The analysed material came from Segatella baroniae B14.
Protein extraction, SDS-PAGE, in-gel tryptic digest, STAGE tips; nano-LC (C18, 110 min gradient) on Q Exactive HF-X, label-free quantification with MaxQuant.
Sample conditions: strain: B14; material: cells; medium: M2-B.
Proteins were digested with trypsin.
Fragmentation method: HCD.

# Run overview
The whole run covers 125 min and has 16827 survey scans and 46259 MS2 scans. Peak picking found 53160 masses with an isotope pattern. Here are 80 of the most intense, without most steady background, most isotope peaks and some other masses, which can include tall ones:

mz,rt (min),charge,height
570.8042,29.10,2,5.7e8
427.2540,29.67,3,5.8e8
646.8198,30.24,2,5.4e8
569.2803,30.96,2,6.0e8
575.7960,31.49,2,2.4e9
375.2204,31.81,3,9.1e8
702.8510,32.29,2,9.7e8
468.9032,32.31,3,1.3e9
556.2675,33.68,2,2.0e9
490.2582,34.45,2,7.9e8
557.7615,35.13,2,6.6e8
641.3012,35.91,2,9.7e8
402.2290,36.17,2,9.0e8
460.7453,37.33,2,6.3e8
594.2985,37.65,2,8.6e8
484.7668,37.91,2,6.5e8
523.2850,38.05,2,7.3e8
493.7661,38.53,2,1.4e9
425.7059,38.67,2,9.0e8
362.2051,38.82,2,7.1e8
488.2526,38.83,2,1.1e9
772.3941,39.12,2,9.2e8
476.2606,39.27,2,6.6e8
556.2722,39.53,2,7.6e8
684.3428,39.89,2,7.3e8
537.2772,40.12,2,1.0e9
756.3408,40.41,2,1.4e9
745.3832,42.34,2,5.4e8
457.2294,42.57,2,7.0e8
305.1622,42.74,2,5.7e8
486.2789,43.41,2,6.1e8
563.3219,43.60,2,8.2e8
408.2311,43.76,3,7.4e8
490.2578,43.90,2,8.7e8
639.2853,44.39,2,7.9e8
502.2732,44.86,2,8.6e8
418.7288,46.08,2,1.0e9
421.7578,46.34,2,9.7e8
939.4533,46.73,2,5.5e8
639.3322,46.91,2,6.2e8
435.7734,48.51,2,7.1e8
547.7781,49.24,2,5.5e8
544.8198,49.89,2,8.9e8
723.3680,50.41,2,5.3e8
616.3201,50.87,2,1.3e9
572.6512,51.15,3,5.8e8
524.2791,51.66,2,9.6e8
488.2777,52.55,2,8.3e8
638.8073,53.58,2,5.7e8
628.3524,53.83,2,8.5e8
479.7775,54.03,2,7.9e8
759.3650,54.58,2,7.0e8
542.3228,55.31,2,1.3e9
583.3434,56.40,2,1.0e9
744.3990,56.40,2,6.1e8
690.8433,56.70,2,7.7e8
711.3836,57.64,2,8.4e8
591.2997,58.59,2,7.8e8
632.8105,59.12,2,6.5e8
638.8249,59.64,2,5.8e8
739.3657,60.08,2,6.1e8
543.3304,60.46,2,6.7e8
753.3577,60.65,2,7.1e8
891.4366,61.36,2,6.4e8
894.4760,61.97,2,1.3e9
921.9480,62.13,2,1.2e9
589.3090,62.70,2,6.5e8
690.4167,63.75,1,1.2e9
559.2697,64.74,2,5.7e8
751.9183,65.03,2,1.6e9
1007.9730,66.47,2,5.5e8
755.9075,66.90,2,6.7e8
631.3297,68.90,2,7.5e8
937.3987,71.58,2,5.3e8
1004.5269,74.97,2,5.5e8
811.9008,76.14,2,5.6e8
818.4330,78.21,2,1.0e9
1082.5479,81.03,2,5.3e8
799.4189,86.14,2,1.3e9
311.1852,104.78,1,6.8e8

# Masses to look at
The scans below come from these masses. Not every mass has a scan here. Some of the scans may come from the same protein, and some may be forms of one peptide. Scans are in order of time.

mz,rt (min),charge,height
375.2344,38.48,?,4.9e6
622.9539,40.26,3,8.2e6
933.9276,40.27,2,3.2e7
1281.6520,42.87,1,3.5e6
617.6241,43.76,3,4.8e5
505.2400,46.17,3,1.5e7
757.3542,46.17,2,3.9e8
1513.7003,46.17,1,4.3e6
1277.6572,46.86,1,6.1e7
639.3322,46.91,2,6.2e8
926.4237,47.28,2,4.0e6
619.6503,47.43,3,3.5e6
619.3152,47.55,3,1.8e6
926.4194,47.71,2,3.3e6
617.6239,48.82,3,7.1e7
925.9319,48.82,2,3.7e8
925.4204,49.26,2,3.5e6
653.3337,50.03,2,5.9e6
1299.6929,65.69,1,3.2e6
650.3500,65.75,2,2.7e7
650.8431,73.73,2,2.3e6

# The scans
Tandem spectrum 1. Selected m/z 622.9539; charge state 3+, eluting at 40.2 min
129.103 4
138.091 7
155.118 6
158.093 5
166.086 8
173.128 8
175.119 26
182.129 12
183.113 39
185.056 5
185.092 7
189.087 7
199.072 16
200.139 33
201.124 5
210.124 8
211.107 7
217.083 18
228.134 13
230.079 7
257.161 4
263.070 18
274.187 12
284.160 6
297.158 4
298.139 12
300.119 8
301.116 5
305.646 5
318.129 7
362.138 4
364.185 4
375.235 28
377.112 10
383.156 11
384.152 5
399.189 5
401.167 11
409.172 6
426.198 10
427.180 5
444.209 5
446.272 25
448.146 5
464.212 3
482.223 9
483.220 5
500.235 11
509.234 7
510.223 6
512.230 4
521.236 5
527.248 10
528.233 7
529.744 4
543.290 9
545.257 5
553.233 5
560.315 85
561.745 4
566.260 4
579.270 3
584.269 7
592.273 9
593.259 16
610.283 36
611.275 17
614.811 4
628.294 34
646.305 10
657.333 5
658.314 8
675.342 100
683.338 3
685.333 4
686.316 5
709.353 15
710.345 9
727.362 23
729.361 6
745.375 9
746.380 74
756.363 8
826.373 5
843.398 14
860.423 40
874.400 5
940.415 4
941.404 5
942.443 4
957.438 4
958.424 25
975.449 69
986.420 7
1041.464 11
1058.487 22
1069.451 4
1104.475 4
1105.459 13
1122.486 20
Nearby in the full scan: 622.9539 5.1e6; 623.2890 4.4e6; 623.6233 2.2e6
Best match: QVSETTVM[Oxidation]DNADNATVR
Match confidence: 99%
Interpreted peaks: 175.12 [y1], 274.19 [y2], 375.24 [y3], 446.27 [y4], 560.32 [y5], 675.34 [y6], 746.38 [y7], 860.42 [y8], 975.45 [y9], 1122.49 [y10], 561.75 [y10++], 611.28 [y11++], 228.13 [b2], 444.21 [b4], 545.26 [b5], 646.31 [b6], 745.38 [b7], 158.09 [y1-NH3], 257.16 [y2-NH3], 543.29 [y5-NH3], 657.33 [y6-H2O], 658.31 [y6-NH3], 843.40 [y8-NH3], 957.44 [y9-H2O], 958.42 [y9-NH3], 1058.49 [y10-CH4SO], 1104.48 [y10-H2O], 1105.46 [y10-NH3], 529.74 [y10-CH4SO++], 553.23 [y10-NH3++], 210.12 [b2-H2O], 211.11 [b2-NH3], 297.16 [b3-H2O], 298.14 [b3-NH3], 426.20 [b4-H2O], 427.18 [b4-NH3], 527.25 [b5-H2O], 528.23 [b5-NH3], 628.29 [b6-H2O], 727.36 [b7-H2O], 874.40 [b8-H2O], 200.14 [a2], 173.13 [internal-TV-CO], 183.11 [internal-TV-H2O], 189.09 [internal-SE-CO], 199.07 [internal-SE-H2O], 201.12 [internal-TV], 217.08 [internal-SE], 230.08 [internal-DN], 263.07 [internal-M[Oxidation]D], 300.12 [internal-SET-H2O], 301.12 [internal-DNA], 318.13 [internal-SET], 362.14 [internal-VM[Oxidation]D], 377.11 [internal-M[Oxidation]DN]

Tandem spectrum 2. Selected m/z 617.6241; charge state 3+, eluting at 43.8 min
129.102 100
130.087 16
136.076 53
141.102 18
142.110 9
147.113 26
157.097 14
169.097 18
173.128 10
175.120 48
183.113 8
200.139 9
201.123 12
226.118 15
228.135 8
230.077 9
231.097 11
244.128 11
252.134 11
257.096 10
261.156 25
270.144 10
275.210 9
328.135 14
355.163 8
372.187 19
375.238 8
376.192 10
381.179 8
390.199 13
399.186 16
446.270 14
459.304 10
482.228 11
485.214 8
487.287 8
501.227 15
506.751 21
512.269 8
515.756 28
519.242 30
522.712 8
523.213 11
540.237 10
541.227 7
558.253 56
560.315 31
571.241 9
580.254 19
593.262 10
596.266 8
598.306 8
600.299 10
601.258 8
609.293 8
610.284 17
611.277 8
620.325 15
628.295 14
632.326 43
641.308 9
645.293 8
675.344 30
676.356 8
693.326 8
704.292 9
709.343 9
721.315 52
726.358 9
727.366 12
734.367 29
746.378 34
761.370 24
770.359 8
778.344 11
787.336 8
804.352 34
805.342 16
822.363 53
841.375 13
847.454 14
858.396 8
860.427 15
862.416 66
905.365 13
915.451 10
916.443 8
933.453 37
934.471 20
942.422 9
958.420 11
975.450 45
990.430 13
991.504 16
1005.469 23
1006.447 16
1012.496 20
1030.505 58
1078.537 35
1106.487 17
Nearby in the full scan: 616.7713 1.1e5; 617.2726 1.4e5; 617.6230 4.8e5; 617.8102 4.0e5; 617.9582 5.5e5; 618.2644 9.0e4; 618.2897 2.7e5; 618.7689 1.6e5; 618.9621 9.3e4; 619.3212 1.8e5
Compared with scan 1, this peptide measures about 15.99 Da lighter. Recurring here: scan 1's y1, y3, y4, y5, y6, y7, y8 and y9. Moved by the same mass: scan 1's y10 to 1106.49.
Best match: QVSETTVMDNADNATVR
Match confidence: 99%
Interpreted peaks: 175.12 [y1], 375.24 [y3], 446.27 [y4], 560.32 [y5], 675.34 [y6], 746.38 [y7], 860.43 [y8], 975.45 [y9], 1106.49 [y10], 228.14 [b2], 958.42 [y9-NH3], 645.29 [y12-NH3++], 628.30 [b6-H2O], 727.37 [b7-H2O], 858.40 [b8-H2O], 200.14 [a2]

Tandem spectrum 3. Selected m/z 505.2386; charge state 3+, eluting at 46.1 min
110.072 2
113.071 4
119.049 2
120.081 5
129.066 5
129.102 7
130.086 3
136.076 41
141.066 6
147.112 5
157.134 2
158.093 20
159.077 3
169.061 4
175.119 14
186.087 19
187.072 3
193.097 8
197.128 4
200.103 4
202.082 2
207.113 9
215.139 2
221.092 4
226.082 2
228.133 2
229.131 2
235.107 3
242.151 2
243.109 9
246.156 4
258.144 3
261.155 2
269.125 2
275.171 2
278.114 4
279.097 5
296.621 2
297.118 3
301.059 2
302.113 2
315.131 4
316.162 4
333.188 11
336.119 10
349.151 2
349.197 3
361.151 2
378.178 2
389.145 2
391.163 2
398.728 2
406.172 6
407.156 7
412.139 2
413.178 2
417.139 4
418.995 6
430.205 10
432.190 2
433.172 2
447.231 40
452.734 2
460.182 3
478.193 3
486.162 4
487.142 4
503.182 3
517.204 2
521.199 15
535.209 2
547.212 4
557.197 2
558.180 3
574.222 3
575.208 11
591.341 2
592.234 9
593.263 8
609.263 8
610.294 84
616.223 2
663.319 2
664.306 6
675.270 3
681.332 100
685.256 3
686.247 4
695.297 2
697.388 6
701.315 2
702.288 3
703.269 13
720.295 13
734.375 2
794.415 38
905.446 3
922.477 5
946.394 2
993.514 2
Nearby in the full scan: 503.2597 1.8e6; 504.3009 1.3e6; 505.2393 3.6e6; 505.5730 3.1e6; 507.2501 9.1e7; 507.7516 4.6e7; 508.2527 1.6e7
Best match: NAGYDAQIAYNSAR
Match confidence: 99%
Interpreted peaks: 175.12 [y1], 246.16 [y2], 333.19 [y3], 447.23 [y4], 610.29 [y5], 681.33 [y6], 794.42 [y7], 922.48 [y8], 993.51 [y9], 186.09 [b2], 243.11 [b3], 406.17 [b4], 521.20 [b5], 592.23 [b6], 720.30 [b7], 229.13 [y2-NH3], 316.16 [y3-NH3], 430.21 [y4-NH3], 593.26 [y5-NH3], 663.32 [y6-H2O], 664.31 [y6-NH3], 905.45 [y8-NH3], 452.73 [y8-H2O++], 169.06 [b2-NH3], 226.08 [b3-NH3], 389.15 [b4-NH3], 574.22 [b6-H2O], 575.21 [b6-NH3], 702.29 [b7-H2O], 703.27 [b7-NH3], 158.09 [a2], 378.18 [a4], 129.07 [internal-AG], 141.07 [internal-SA-H2O], 159.08 [internal-SA], 187.07 [internal-DA], 193.10 [internal-GY-CO], 200.10 [internal-AQ], 202.08 [internal-NS], 207.11 [internal-AY-CO], 221.09 [internal-GY], 235.11 [internal-AY], 242.15 [internal-QI], 278.11 [internal-YN], 279.10 [internal-YD], 315.13 [internal-DAQ], 336.12 [internal-GYD], 349.15 [internal-AYN], 407.16 [internal-AGYD], 478.19 [internal-YDAQ], 136.08 [imm(Y)]

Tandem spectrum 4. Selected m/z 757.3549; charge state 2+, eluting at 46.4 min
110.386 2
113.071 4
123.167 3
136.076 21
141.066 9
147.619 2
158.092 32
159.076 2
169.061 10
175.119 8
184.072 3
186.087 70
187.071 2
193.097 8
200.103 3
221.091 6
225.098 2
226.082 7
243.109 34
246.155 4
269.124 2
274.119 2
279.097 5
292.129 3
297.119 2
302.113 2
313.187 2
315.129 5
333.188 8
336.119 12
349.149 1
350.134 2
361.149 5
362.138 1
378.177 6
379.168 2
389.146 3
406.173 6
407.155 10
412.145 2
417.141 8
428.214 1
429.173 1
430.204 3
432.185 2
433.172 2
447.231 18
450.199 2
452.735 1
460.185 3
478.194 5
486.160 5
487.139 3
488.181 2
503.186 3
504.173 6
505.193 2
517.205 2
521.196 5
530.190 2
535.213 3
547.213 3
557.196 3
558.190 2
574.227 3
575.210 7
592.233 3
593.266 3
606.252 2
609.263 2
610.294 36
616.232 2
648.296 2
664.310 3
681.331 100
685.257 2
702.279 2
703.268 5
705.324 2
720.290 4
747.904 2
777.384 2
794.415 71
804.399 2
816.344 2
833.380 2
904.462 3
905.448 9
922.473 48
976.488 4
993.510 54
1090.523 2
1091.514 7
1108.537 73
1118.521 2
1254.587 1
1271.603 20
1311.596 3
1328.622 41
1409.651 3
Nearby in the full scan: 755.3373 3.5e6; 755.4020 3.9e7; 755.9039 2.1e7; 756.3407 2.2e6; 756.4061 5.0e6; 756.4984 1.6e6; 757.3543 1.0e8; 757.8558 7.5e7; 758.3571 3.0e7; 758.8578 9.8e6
The same neutral mass as scan 3, in a different charge state and at about the same time. Shared peaks include that scan's y2, y3, y4, y5, y6, y7, y8 and y9.
Best match: NAGYDAQIAYNSAR
Match confidence: 99%
Interpreted peaks: 175.12 [y1], 246.16 [y2], 333.19 [y3], 447.23 [y4], 610.29 [y5], 681.33 [y6], 794.42 [y7], 922.47 [y8], 993.51 [y9], 1108.54 [y10], 1271.60 [y11], 1328.62 [y12], 186.09 [b2], 243.11 [b3], 406.17 [b4], 521.20 [b5], 592.23 [b6], 720.29 [b7], 833.38 [b8], 430.20 [y4-NH3], 593.27 [y5-NH3], 664.31 [y6-NH3], 777.38 [y7-NH3], 904.46 [y8-H2O], 905.45 [y8-NH3], 452.74 [y8-H2O++], 976.49 [y9-NH3], 1090.52 [y10-H2O], 1091.51 [y10-NH3], 1311.60 [y12-NH3], 169.06 [b2-NH3], 225.10 [b3-H2O], 226.08 [b3-NH3], 389.15 [b4-NH3], 503.19 [b5-H2O], 504.17 [b5-NH3], 574.23 [b6-H2O], 575.21 [b6-NH3], 702.28 [b7-H2O], 703.27 [b7-NH3], 816.34 [b8-NH3], 158.09 [a2], 378.18 [a4], 141.07 [internal-SA-H2O], 159.08 [internal-SA], 187.07 [internal-DA], 193.10 [internal-GY-CO], 200.10 [internal-AQ], 221.09 [internal-GY], 279.10 [internal-YD], 292.13 [internal-AGY], 313.19 [internal-AQI], 315.13 [internal-DAQ], 336.12 [internal-GYD], 349.15 [internal-AYN], 350.13 [internal-YDA], 407.16 [internal-AGYD], 428.21 [internal-DAQI], 478.19 [internal-YDAQ], 136.08 [imm(Y)]

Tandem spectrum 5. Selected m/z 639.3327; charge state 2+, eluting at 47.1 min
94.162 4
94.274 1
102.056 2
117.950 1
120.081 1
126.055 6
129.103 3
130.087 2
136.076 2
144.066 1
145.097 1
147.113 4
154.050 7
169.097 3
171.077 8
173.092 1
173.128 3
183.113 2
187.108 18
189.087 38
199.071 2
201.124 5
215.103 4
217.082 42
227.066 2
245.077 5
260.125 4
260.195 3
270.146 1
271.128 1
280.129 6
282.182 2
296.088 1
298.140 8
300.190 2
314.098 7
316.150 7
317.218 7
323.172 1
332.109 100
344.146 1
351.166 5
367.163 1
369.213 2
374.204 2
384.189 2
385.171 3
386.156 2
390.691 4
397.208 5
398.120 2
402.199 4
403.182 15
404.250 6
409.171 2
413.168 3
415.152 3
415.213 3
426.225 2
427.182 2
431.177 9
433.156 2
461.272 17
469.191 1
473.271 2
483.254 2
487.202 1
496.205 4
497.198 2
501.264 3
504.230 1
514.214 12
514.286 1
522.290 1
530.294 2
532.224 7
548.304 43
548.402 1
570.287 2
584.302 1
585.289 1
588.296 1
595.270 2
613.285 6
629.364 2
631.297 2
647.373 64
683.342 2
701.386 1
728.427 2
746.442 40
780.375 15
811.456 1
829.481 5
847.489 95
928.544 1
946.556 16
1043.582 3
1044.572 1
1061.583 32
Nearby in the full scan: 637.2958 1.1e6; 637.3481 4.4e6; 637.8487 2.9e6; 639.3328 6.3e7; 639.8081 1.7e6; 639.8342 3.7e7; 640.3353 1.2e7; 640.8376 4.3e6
Best match: SEDVTVVSGSGLK
Match confidence: 99%
Interpreted peaks: 147.11 [y1], 260.20 [y2], 317.22 [y3], 404.25 [y4], 461.27 [y5], 548.30 [y6], 647.37 [y7], 746.44 [y8], 847.49 [y9], 946.56 [y10], 1061.58 [y11], 217.08 [b2], 332.11 [b3], 431.18 [b4], 532.22 [b5], 631.30 [b6], 129.10 [y1-H2O], 130.09 [y1-NH3], 300.19 [y3-NH3], 530.29 [y6-H2O], 629.36 [y7-H2O], 728.43 [y8-H2O], 829.48 [y9-H2O], 928.54 [y10-H2O], 1043.58 [y11-H2O], 522.29 [y11-H2O++], 199.07 [b2-H2O], 314.10 [b3-H2O], 413.17 [b4-H2O], 514.21 [b5-H2O], 613.29 [b6-H2O], 189.09 [a2], 403.18 [a4], 504.23 [a5], 169.10 [internal-VS-H2O], 173.13 [internal-VT-CO], 183.11 [internal-VT-H2O], 187.11 [internal-VS], 201.12 [internal-VT], 215.10 [internal-DV], 227.07 [internal-ED-H2O], 245.08 [internal-ED], 298.14 [internal-DVT-H2O], 316.15 [internal-DVT], 344.15 [internal-EDV], 102.06 [imm(E)]

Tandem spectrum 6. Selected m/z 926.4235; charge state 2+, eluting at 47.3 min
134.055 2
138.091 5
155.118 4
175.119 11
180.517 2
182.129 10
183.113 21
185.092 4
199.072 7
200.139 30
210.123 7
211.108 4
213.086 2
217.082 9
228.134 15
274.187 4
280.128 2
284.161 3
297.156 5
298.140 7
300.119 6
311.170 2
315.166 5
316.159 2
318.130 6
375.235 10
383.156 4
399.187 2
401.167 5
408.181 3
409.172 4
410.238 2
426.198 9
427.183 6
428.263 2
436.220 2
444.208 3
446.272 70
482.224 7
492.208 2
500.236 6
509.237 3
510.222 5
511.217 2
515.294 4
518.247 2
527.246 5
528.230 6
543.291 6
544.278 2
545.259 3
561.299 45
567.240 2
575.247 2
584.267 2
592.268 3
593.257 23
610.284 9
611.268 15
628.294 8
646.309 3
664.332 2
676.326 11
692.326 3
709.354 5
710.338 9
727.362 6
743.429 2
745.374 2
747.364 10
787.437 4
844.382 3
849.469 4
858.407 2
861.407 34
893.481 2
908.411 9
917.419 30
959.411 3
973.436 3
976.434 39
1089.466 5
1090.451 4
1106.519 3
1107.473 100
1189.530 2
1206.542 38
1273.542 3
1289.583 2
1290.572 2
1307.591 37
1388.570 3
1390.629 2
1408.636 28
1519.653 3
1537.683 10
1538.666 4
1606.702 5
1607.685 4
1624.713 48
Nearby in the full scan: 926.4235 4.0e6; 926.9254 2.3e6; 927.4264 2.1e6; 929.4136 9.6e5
Against scan 2, this peptide measures about 0.98 Da heavier. The peaks in common include scan 2's b2, y1, y3 and y4. Shifted by that mass: scan 2's y5 to 561.30, y6 to 676.33, y7 to 747.36, y8 to 861.41, y9 to 976.43.
Best match: QVSETTVMDNADN[Deamidated]ATVR
Match confidence: 99%
Interpreted peaks: 175.12 [y1], 274.19 [y2], 375.24 [y3], 446.27 [y4], 561.30 [y5], 676.33 [y6], 747.36 [y7], 861.41 [y8], 976.43 [y9], 1107.47 [y10], 1206.54 [y11], 1307.59 [y12], 1408.64 [y13], 1537.68 [y14], 1624.71 [y15], 228.13 [b2], 315.17 [b3], 444.21 [b4], 545.26 [b5], 646.31 [b6], 745.37 [b7], 428.26 [y4-H2O], 543.29 [y5-H2O], 544.28 [y5-NH3], 844.38 [y8-NH3], 959.41 [y9-NH3], 1089.47 [y10-H2O], 1090.45 [y10-NH3], 1289.58 [y12-H2O], 1290.57 [y12-NH3], 1390.63 [y13-H2O], 1606.70 [y15-H2O], 1607.69 [y15-NH3], 210.12 [b2-H2O], 211.11 [b2-NH3], 297.16 [b3-H2O], 298.14 [b3-NH3], 426.20 [b4-H2O], 427.18 [b4-NH3], 527.25 [b5-H2O], 528.23 [b5-NH3], 628.29 [b6-H2O], 727.36 [b7-H2O], 858.41 [b8-H2O], 973.44 [b9-H2O], 1273.54 [b12-H2O], 1388.57 [b13-H2O], 200.14 [a2], 917.42 [precursor-H2O++], 199.07 [internal-SE-H2O], 217.08 [internal-SE], 300.12 [internal-SET-H2O], 318.13 [internal-SET]

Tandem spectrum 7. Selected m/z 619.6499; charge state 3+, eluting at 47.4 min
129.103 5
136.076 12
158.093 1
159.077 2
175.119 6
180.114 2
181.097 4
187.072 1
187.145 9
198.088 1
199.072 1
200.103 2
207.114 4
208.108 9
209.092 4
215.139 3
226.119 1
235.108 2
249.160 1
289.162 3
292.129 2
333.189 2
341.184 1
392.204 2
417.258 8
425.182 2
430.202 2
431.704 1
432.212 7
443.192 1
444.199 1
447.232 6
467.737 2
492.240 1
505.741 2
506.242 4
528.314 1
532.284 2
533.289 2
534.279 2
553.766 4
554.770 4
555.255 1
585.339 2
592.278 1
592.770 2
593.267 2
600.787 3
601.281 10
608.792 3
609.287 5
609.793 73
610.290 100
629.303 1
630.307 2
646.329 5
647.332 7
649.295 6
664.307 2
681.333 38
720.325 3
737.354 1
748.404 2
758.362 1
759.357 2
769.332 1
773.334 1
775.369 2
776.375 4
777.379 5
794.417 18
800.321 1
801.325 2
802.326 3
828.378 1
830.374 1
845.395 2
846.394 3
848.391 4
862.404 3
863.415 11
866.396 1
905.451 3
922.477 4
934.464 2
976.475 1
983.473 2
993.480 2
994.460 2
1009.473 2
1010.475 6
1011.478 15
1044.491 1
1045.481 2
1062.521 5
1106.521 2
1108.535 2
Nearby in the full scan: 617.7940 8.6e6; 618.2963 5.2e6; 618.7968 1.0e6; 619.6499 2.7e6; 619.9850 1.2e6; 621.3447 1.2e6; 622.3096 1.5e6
Best match: TLKNAGYDAQIAYNSAR picked at isotope +1
Match confidence: 99%
Interpreted peaks: 175.12 [y1], 333.19 [y3], 447.23 [y4], 610.29 [y5], 681.33 [y6], 794.42 [y7], 922.48 [y8], 1108.54 [y10], 554.77 [y10++], 215.14 [b2], 528.31 [b5], 585.34 [b6], 748.40 [b7], 432.21 [b8++], 934.46 [b9], 467.74 [b9++], 1062.52 [b10], 158.09 [y1-NH3], 430.20 [y4-NH3], 592.28 [y5-H2O], 593.27 [y5-NH3], 664.31 [y6-NH3], 905.45 [y8-NH3], 976.48 [y9-NH3], 846.39 [b8-NH3], 187.15 [a2], 159.08 [internal-SA], 187.07 [internal-DA], 200.10 [internal-AQ], 207.11 [internal-AY-CO], 235.11 [internal-AY], 292.13 [internal-AGY], 136.08 [imm(Y)]

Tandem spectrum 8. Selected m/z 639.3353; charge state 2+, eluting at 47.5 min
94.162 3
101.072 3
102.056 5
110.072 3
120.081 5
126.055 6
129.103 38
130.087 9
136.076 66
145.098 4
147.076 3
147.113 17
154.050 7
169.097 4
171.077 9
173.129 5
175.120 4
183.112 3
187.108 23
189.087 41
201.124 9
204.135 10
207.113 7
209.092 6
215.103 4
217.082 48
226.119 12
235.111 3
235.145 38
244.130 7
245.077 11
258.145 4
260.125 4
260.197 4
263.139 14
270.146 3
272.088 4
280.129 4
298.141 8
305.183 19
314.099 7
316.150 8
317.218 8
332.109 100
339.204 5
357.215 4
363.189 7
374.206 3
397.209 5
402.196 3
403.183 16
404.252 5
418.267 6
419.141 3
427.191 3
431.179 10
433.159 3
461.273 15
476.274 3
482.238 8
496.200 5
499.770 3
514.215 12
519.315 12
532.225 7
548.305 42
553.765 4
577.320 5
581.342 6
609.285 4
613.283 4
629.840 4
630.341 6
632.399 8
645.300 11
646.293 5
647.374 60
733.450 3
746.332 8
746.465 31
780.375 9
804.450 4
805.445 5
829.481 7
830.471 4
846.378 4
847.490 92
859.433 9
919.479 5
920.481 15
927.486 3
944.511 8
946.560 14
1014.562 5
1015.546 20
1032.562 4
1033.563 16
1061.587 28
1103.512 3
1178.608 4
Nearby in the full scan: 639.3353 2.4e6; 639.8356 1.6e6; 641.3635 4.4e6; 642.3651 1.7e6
The same precursor as scan 5 and at about the same time. The peaks in common include scan 5's y3, y4, y5, y6, y7, y9, y10 and y11.
Best match: SEDVTVVSGSGLK
Match confidence: 99%
Interpreted peaks: 147.11 [y1], 260.20 [y2], 317.22 [y3], 404.25 [y4], 461.27 [y5], 548.31 [y6], 647.37 [y7], 847.49 [y9], 946.56 [y10], 1061.59 [y11], 217.08 [b2], 332.11 [b3], 431.18 [b4], 532.23 [b5], 129.10 [y1-H2O], 130.09 [y1-NH3], 630.34 [y7-NH3], 829.48 [y9-H2O], 830.47 [y9-NH3], 314.10 [b3-H2O], 514.22 [b5-H2O], 613.28 [b6-H2O], 189.09 [a2], 403.18 [a4], 169.10 [internal-VS-H2O], 173.13 [internal-VT-CO], 183.11 [internal-VT-H2O], 187.11 [internal-VS], 201.12 [internal-VT], 215.10 [internal-DV], 245.08 [internal-ED], 258.15 [internal-SGL], 298.14 [internal-DVT-H2O], 316.15 [internal-DVT], 102.06 [imm(E)]
Apparently also in the isolation window: DKLDNLTLSEK, charge 2, m/z 638.35; its peaks: 244.13 [b2], 357.22 [b3], 363.19 [y3], 476.27 [y4], 577.32 [y5], 804.45 [y7], 919.48 [y8], 1032.56 [y9]

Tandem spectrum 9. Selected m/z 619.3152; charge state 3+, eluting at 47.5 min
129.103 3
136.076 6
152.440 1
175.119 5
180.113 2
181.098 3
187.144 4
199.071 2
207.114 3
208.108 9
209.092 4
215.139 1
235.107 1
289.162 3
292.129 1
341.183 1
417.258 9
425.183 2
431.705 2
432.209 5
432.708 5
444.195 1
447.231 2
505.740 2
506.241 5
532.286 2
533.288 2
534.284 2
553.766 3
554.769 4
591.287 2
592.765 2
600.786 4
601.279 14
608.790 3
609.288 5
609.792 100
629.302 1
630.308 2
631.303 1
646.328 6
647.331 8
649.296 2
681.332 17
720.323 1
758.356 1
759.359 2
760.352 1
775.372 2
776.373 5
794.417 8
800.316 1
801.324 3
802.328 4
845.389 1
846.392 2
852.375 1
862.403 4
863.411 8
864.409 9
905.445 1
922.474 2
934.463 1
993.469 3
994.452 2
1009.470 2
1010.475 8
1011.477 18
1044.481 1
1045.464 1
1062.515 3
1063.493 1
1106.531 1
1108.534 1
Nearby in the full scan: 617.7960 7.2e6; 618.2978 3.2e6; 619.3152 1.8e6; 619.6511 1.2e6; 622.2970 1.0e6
Compared with scan 4, this peptide measures about 342.23 Da heavier. The peaks in common include scan 4's y1, y4, y6, y7, y8 and y10. Shifted by that mass: that scan's b5 to 863.41 (b8 here), b6 to 934.46 (b9 here), b7 to 1062.52 (b10 here).
Best match: TLKNAGYDAQIAYNSAR
Match confidence: 99%
Interpreted peaks: 175.12 [y1], 447.23 [y4], 681.33 [y6], 794.42 [y7], 922.47 [y8], 1108.53 [y10], 554.77 [y10++], 215.14 [b2], 863.41 [b8], 432.21 [b8++], 934.46 [b9], 1062.52 [b10], 905.45 [y8-NH3], 846.39 [b8-NH3], 187.14 [a2], 292.13 [internal-AGY], 136.08 [imm(Y)], 432.71 [b8++ 13C], 864.41 [b8 13C]

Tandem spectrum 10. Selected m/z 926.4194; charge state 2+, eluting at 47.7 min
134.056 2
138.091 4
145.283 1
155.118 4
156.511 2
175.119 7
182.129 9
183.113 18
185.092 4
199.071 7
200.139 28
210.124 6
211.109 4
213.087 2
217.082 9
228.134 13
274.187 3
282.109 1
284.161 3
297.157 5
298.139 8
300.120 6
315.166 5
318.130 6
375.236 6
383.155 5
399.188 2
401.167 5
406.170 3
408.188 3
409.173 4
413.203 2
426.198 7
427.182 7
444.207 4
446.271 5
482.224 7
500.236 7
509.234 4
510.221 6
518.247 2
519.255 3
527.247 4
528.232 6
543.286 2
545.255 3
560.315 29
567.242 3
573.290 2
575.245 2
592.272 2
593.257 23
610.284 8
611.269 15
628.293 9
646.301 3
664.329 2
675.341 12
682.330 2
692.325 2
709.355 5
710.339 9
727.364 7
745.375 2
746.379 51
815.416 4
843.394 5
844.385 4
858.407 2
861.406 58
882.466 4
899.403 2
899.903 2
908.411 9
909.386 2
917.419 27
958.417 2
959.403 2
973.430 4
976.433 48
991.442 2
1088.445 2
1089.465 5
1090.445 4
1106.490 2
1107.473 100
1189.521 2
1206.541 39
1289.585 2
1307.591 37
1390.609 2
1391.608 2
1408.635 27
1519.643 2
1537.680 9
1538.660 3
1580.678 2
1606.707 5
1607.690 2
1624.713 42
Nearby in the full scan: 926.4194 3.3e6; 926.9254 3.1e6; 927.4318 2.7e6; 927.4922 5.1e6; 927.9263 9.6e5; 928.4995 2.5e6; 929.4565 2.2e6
Same precursor as scan 6 and at about the same time. A modification may sit on another residue here, which would move the fragments between the two sites. Recurring here: scan 6's y8, y9, y10, y11, y12, y13, y14 and y15.
Best match: QVSETTVMDN[Deamidated]ADNATVR
Match confidence: 99%
Interpreted peaks: 175.12 [y1], 274.19 [y2], 375.24 [y3], 446.27 [y4], 560.32 [y5], 675.34 [y6], 746.38 [y7], 861.41 [y8], 976.43 [y9], 1107.47 [y10], 1206.54 [y11], 1307.59 [y12], 1408.64 [y13], 1537.68 [y14], 1624.71 [y15], 228.13 [b2], 315.17 [b3], 444.21 [b4], 545.26 [b5], 646.30 [b6], 745.38 [b7], 991.44 [b9], 543.29 [y5-NH3], 843.39 [y8-H2O], 844.39 [y8-NH3], 958.42 [y9-H2O], 959.40 [y9-NH3], 1089.47 [y10-H2O], 1090.45 [y10-NH3], 1189.52 [y11-NH3], 1289.59 [y12-H2O], 1391.61 [y13-NH3], 1606.71 [y15-H2O], 1607.69 [y15-NH3], 210.12 [b2-H2O], 211.11 [b2-NH3], 297.16 [b3-H2O], 298.14 [b3-NH3], 426.20 [b4-H2O], 427.18 [b4-NH3], 527.25 [b5-H2O], 528.23 [b5-NH3], 628.29 [b6-H2O], 727.36 [b7-H2O], 858.41 [b8-H2O], 973.43 [b9-H2O], 200.14 [a2], 917.42 [precursor-H2O++], 199.07 [internal-SE-H2O], 217.08 [internal-SE], 300.12 [internal-SET-H2O], 318.13 [internal-SET]

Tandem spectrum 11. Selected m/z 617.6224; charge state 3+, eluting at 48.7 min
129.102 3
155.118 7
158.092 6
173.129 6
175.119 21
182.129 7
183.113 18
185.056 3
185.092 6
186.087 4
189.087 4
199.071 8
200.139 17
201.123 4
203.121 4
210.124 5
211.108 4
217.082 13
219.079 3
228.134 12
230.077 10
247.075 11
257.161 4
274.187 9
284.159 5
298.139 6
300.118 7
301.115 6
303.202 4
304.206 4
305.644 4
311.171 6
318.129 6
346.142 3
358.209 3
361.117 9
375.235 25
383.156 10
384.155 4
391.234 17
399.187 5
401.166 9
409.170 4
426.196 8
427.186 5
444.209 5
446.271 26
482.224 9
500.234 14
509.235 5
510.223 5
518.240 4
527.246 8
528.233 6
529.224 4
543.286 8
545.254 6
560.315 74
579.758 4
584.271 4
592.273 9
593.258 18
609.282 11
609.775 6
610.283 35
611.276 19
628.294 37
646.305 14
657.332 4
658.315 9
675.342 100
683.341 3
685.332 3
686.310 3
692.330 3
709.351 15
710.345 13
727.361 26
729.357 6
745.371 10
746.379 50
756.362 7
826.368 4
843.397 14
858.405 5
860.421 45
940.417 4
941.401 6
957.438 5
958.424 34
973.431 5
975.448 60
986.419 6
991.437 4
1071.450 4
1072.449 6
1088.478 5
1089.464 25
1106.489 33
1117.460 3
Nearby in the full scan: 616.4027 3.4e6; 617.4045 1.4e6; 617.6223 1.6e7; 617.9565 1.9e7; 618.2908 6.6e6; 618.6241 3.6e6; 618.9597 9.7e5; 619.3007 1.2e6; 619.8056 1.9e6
Same precursor as scan 2, but 5 min later. Shared peaks include that scan's y3, y4, y5, y6, y7, y8, y9 and y10.
Best match: QVSETTVMDNADNATVR
Match confidence: 99%
Interpreted peaks: 175.12 [y1], 274.19 [y2], 375.24 [y3], 446.27 [y4], 560.32 [y5], 675.34 [y6], 746.38 [y7], 860.42 [y8], 975.45 [y9], 1106.49 [y10], 228.13 [b2], 444.21 [b4], 545.25 [b5], 646.31 [b6], 745.37 [b7], 991.44 [b9], 158.09 [y1-NH3], 257.16 [y2-NH3], 358.21 [y3-NH3], 543.29 [y5-NH3], 657.33 [y6-H2O], 658.32 [y6-NH3], 729.36 [y7-NH3], 843.40 [y8-NH3], 957.44 [y9-H2O], 958.42 [y9-NH3], 1089.46 [y10-NH3], 210.12 [b2-H2O], 211.11 [b2-NH3], 298.14 [b3-NH3], 426.20 [b4-H2O], 427.19 [b4-NH3], 527.25 [b5-H2O], 528.23 [b5-NH3], 628.29 [b6-H2O], 727.36 [b7-H2O], 858.41 [b8-H2O], 973.43 [b9-H2O], 200.14 [a2], 173.13 [internal-TV-CO], 183.11 [internal-TV-H2O], 186.09 [internal-NA], 189.09 [internal-SE-CO], 199.07 [internal-SE-H2O], 201.12 [internal-TV], 217.08 [internal-SE], 219.08 [internal-MD-CO], 230.08 [internal-DN], 247.08 [internal-MD], 300.12 [internal-SET-H2O], 301.12 [internal-DNA], 318.13 [internal-SET], 346.14 [internal-VMD], 361.12 [internal-MDN]

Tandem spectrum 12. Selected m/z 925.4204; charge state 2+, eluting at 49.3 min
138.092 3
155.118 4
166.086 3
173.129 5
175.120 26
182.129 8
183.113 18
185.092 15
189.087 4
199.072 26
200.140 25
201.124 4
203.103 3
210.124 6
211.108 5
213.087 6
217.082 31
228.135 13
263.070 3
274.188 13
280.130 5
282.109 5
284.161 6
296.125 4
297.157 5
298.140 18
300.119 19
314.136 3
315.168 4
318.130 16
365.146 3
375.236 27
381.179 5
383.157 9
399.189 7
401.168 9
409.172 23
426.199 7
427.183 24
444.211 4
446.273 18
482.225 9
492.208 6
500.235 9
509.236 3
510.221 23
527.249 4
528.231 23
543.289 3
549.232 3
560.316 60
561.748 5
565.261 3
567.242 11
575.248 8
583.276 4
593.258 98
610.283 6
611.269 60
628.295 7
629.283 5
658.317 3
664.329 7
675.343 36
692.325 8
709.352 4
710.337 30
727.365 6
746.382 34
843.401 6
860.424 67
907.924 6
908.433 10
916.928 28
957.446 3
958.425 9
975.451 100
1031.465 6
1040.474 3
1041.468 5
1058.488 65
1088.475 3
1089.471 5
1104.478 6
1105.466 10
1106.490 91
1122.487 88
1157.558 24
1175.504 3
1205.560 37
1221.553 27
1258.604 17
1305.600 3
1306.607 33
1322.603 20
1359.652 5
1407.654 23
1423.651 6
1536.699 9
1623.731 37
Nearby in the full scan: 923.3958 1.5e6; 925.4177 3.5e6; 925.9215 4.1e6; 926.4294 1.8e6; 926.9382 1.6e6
Against scan 1, this peptide measures about 17.01 Da lighter. The peaks in common include that scan's y4, y5, y6, y7, y8, y9, y10 and y10++. Moved by the same mass: scan 1's b5 to 528.23, b6 to 629.28.
Best match: [Gln->pyro-Glu]-QVSETTVM[Oxidation]DNADNATVR
Match confidence: 90%
Interpreted peaks: 175.12 [y1], 274.19 [y2], 375.24 [y3], 446.27 [y4], 560.32 [y5], 675.34 [y6], 746.38 [y7], 860.42 [y8], 975.45 [y9], 1122.49 [y10], 561.75 [y10++], 1221.55 [y11], 1322.60 [y12], 1423.65 [y13], 211.11 [b2], 298.14 [b3], 427.18 [b4], 528.23 [b5], 629.28 [b6], 543.29 [y5-NH3], 658.32 [y6-NH3], 843.40 [y8-NH3], 957.45 [y9-H2O], 958.43 [y9-NH3], 1058.49 [y10-CH4SO], 1104.48 [y10-H2O], 1105.47 [y10-NH3], 1157.56 [y11-CH4SO], 1258.60 [y12-CH4SO], 1359.65 [y13-CH4SO], 280.13 [b3-H2O], 409.17 [b4-H2O], 510.22 [b5-H2O], 710.34 [b7-H2O], 183.11 [a2], 399.19 [a4], 500.24 [a5], 173.13 [internal-TV-CO], 185.09 [internal-TT-H2O], 189.09 [internal-SE-CO], 199.07 [internal-SE-H2O], 201.12 [internal-TV], 203.10 [internal-TT], 217.08 [internal-SE], 263.07 [internal-M[Oxidation]D], 300.12 [internal-SET-H2O], 318.13 [internal-SET]

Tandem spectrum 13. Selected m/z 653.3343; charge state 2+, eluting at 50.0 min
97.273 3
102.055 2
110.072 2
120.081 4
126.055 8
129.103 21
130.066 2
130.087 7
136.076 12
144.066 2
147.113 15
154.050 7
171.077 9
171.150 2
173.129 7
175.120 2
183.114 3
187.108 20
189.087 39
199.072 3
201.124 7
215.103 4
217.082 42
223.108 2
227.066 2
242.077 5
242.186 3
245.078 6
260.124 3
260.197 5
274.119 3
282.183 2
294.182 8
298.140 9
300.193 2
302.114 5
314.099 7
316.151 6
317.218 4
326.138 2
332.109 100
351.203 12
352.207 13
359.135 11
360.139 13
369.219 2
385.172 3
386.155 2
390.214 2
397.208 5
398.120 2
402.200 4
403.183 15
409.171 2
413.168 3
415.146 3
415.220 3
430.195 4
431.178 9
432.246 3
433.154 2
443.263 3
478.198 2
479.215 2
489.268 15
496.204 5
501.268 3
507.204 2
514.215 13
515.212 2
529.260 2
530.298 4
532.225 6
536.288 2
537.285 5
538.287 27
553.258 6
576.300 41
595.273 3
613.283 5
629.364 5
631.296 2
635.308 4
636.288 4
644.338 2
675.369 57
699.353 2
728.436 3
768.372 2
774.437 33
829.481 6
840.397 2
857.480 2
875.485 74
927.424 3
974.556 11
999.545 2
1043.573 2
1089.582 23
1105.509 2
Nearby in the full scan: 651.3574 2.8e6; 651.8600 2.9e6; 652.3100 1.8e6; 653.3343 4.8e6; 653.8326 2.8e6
Compared with scan 8, the neutral mass is about 28.00 Da heavier. The peaks in common include scan 8's b2, b3, b4, b5, y1, y2 and y3. Moved by the same mass: that scan's y4 to 432.25, y5 to 489.27, y6 to 576.30, y7 to 675.37, y9 to 875.49.
Best match: SEDVTVVSGS[Formyl]GLK
Match confidence: 90%
Interpreted peaks: 147.11 [y1], 260.20 [y2], 317.22 [y3], 432.25 [y4], 489.27 [y5], 576.30 [y6], 675.37 [y7], 774.44 [y8], 875.49 [y9], 974.56 [y10], 1089.58 [y11], 217.08 [b2], 332.11 [b3], 431.18 [b4], 532.23 [b5], 631.30 [b6], 129.10 [y1-H2O], 130.09 [y1-NH3], 242.19 [y2-H2O], 300.19 [y3-NH3], 415.22 [y4-NH3], 857.48 [y9-H2O], 536.29 [y11-H2O++], 199.07 [b2-H2O], 314.10 [b3-H2O], 413.17 [b4-H2O], 514.22 [b5-H2O], 613.28 [b6-H2O], 189.09 [a2], 403.18 [a4], 173.13 [internal-VT-CO], 183.11 [internal-VT-H2O], 187.11 [internal-VS], 201.12 [internal-VT], 215.10 [internal-DV], 227.07 [internal-ED-H2O], 245.08 [internal-ED], 298.14 [internal-DVT-H2O], 316.15 [internal-DVT], 102.06 [imm(E)]

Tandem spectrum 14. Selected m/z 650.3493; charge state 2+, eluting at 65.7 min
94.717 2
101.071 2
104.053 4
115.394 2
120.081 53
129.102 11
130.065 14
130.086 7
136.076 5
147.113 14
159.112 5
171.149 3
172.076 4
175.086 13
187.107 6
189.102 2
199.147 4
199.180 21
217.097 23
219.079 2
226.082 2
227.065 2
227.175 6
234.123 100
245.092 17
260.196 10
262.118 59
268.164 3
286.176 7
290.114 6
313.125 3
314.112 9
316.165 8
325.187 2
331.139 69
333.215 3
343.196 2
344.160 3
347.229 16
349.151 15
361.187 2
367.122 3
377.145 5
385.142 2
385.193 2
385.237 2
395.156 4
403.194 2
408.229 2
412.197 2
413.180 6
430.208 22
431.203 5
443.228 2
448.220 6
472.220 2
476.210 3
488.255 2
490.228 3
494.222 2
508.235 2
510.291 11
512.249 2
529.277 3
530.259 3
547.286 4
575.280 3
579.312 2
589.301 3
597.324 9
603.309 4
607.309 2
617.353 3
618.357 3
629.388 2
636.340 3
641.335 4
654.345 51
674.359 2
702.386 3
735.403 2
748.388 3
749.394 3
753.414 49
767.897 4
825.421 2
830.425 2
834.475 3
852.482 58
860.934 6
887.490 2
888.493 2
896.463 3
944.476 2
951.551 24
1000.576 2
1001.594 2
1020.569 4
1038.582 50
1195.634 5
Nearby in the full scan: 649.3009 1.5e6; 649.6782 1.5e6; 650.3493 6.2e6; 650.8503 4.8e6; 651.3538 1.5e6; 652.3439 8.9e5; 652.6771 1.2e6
Best match: NFSVVVGSYSLK
Match confidence: 99%
Interpreted peaks: 147.11 [y1], 260.20 [y2], 347.23 [y3], 510.29 [y4], 597.32 [y5], 654.35 [y6], 753.41 [y7], 852.48 [y8], 951.55 [y9], 1038.58 [y10], 262.12 [b2], 349.15 [b3], 448.22 [b4], 547.29 [b5], 129.10 [y1-H2O], 130.09 [y1-NH3], 579.31 [y5-H2O], 636.34 [y6-H2O], 735.40 [y7-H2O], 834.48 [y8-H2O], 1020.57 [y10-H2O], 245.09 [b2-NH3], 331.14 [b3-H2O], 430.21 [b4-H2O], 529.28 [b5-H2O], 530.26 [b5-NH3], 234.12 [a2], 159.11 [internal-SV-CO], 187.11 [internal-SV], 268.16 [internal-SVV-H2O], 286.18 [internal-SVV], 343.20 [internal-VVGS], 395.16 [internal-GSYS], 120.08 [imm(F)], 136.08 [imm(Y)]

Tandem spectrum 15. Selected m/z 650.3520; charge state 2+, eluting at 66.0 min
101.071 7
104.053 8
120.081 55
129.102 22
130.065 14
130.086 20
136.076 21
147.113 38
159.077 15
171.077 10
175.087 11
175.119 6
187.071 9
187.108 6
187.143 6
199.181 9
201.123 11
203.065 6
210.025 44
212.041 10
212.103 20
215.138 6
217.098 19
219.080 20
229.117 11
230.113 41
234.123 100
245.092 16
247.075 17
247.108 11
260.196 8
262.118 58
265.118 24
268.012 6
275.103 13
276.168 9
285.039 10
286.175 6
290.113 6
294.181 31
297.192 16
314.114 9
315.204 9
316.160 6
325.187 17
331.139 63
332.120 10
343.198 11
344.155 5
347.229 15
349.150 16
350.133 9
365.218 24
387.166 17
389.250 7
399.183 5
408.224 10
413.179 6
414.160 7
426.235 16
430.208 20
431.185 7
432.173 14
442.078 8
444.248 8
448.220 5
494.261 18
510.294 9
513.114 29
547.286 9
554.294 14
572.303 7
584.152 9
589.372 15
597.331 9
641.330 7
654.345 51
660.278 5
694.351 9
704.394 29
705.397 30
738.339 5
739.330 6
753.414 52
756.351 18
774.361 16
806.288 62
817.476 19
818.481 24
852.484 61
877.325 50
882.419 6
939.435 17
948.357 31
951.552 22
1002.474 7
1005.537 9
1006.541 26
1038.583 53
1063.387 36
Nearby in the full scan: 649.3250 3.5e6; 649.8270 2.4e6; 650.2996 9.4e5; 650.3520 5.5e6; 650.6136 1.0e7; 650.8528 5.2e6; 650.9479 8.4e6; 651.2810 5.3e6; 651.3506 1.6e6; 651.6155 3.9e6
The same precursor as scan 14 and at about the same time. The peaks in common include scan 14's y3, y4, y5, y6, y7, y8, y9 and y10.
Best match: NFSVVVGSYSLK
Match confidence: 99%
Interpreted peaks: 147.11 [y1], 260.20 [y2], 347.23 [y3], 510.29 [y4], 597.33 [y5], 654.35 [y6], 753.41 [y7], 852.48 [y8], 951.55 [y9], 1038.58 [y10], 262.12 [b2], 349.15 [b3], 448.22 [b4], 547.29 [b5], 129.10 [y1-H2O], 130.09 [y1-NH3], 245.09 [b2-NH3], 331.14 [b3-H2O], 332.12 [b3-NH3], 430.21 [b4-H2O], 234.12 [a2], 286.18 [internal-SVV], 343.20 [internal-VVGS], 120.08 [imm(F)], 136.08 [imm(Y)]
Apparently also in the isolation window: EYGMIDTVLTR, charge 2, m/z 649.33; its peaks: 175.12 [y1], 276.17 [y2], 350.13 [b3], 389.25 [y3], 704.39 [y6], 817.48 [y7], 1005.54 [y9]

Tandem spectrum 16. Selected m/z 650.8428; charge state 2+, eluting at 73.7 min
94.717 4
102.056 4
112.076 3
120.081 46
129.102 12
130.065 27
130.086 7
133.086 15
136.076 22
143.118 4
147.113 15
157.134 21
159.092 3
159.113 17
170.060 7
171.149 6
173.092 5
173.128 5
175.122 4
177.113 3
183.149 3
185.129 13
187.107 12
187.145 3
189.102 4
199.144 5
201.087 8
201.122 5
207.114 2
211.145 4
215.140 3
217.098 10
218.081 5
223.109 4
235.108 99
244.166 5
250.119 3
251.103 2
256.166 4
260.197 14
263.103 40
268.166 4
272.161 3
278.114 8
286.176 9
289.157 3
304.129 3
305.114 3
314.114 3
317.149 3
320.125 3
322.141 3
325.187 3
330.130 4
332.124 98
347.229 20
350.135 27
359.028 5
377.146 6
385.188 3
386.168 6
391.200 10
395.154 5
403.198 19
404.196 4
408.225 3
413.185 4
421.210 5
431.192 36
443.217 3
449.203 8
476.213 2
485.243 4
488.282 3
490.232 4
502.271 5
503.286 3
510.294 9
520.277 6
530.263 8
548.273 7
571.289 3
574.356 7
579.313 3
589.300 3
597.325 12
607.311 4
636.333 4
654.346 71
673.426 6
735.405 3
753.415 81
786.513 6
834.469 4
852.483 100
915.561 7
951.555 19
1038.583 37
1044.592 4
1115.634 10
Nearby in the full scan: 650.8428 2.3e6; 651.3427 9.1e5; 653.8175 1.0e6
Relative to scan 15, this peptide measures about 0.98 Da heavier. Shared peaks include that scan's y3, y4, y5, y6, y7, y8, y9 and y10. Moved by the same mass: that scan's b2 to 263.10, b3 to 350.14, b4 to 449.20, b5 to 548.27.
Best match: N[Deamidated]FSVVVGSYSLK
Match confidence: 99%
Interpreted peaks: 147.11 [y1], 260.20 [y2], 347.23 [y3], 510.29 [y4], 597.33 [y5], 654.35 [y6], 753.42 [y7], 852.48 [y8], 951.56 [y9], 1038.58 [y10], 263.10 [b2], 350.14 [b3], 449.20 [b4], 548.27 [b5], 129.10 [y1-H2O], 130.09 [y1-NH3], 579.31 [y5-H2O], 636.33 [y6-H2O], 735.41 [y7-H2O], 834.47 [y8-H2O], 332.12 [b3-H2O], 431.19 [b4-H2O], 530.26 [b5-H2O], 235.11 [a2], 322.14 [a3], 421.21 [a4], 520.28 [a5], 159.11 [internal-SV-CO], 171.15 [internal-VV-CO], 173.13 [internal-SL-CO], 187.11 [internal-SV], 199.14 [internal-VV], 201.12 [internal-SL], 223.11 [internal-SY-CO], 251.10 [internal-SY], 256.17 [internal-VVG], 268.17 [internal-SVV-H2O], 286.18 [internal-SVV], 395.15 [internal-GSYS], 120.08 [imm(F)], 136.08 [imm(Y)]

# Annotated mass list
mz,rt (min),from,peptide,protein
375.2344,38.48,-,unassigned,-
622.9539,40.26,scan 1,QVSETTVM[Oxidation]DNADNATVR,Putative lipoprotein (D8DUP2)
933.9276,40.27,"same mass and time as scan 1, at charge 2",QVSETTVM[Oxidation]DNADNATVR,Putative lipoprotein (D8DUP2)
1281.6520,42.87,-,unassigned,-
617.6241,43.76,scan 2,QVSETTVMDNADNATVR,Putative lipoprotein (D8DUP2)
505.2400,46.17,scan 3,NAGYDAQIAYNSAR,Putative lipoprotein (D8DUP2)
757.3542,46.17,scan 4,NAGYDAQIAYNSAR,Putative lipoprotein (D8DUP2)
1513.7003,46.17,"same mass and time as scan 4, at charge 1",NAGYDAQIAYNSAR,Putative lipoprotein (D8DUP2)
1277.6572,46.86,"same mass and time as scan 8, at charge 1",SEDVTVVSGSGLK,Putative lipoprotein (D8DUP2)
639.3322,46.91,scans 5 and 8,SEDVTVVSGSGLK,Putative lipoprotein (D8DUP2)
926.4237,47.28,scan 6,QVSETTVMDNADN[Deamidated]ATVR,Putative lipoprotein (D8DUP2)
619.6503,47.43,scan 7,TLKNAGYDAQIAYNSAR picked at isotope +1,Putative lipoprotein (D8DUP2)
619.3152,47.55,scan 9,TLKNAGYDAQIAYNSAR,Putative lipoprotein (D8DUP2)
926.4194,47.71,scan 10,QVSETTVMDN[Deamidated]ADNATVR,Putative lipoprotein (D8DUP2)
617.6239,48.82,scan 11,QVSETTVMDNADNATVR,Putative lipoprotein (D8DUP2)
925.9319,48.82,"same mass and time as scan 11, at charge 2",QVSETTVMDNADNATVR,Putative lipoprotein (D8DUP2)
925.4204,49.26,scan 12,[Gln->pyro-Glu]-QVSETTVM[Oxidation]DNADNATVR,Putative lipoprotein (D8DUP2)
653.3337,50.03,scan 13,SEDVTVVSGS[Formyl]GLK,Putative lipoprotein (D8DUP2)
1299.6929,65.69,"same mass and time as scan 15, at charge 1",NFSVVVGSYSLK,Putative lipoprotein (D8DUP2)
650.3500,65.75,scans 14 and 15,NFSVVVGSYSLK,Putative lipoprotein (D8DUP2)
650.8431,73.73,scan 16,N[Deamidated]FSVVVGSYSLK,Putative lipoprotein (D8DUP2)

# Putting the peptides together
- Scans 1, 2, 3, 4, 5, 6, 7, 8, 9, 10, 11, 12, 13, 14, 15 and 16: 5 peptides of Putative lipoprotein (PBR_1365, D8DUP2, Segatella baroniae). These scans cover residues 60-101 and 110-126 of its 162 residues.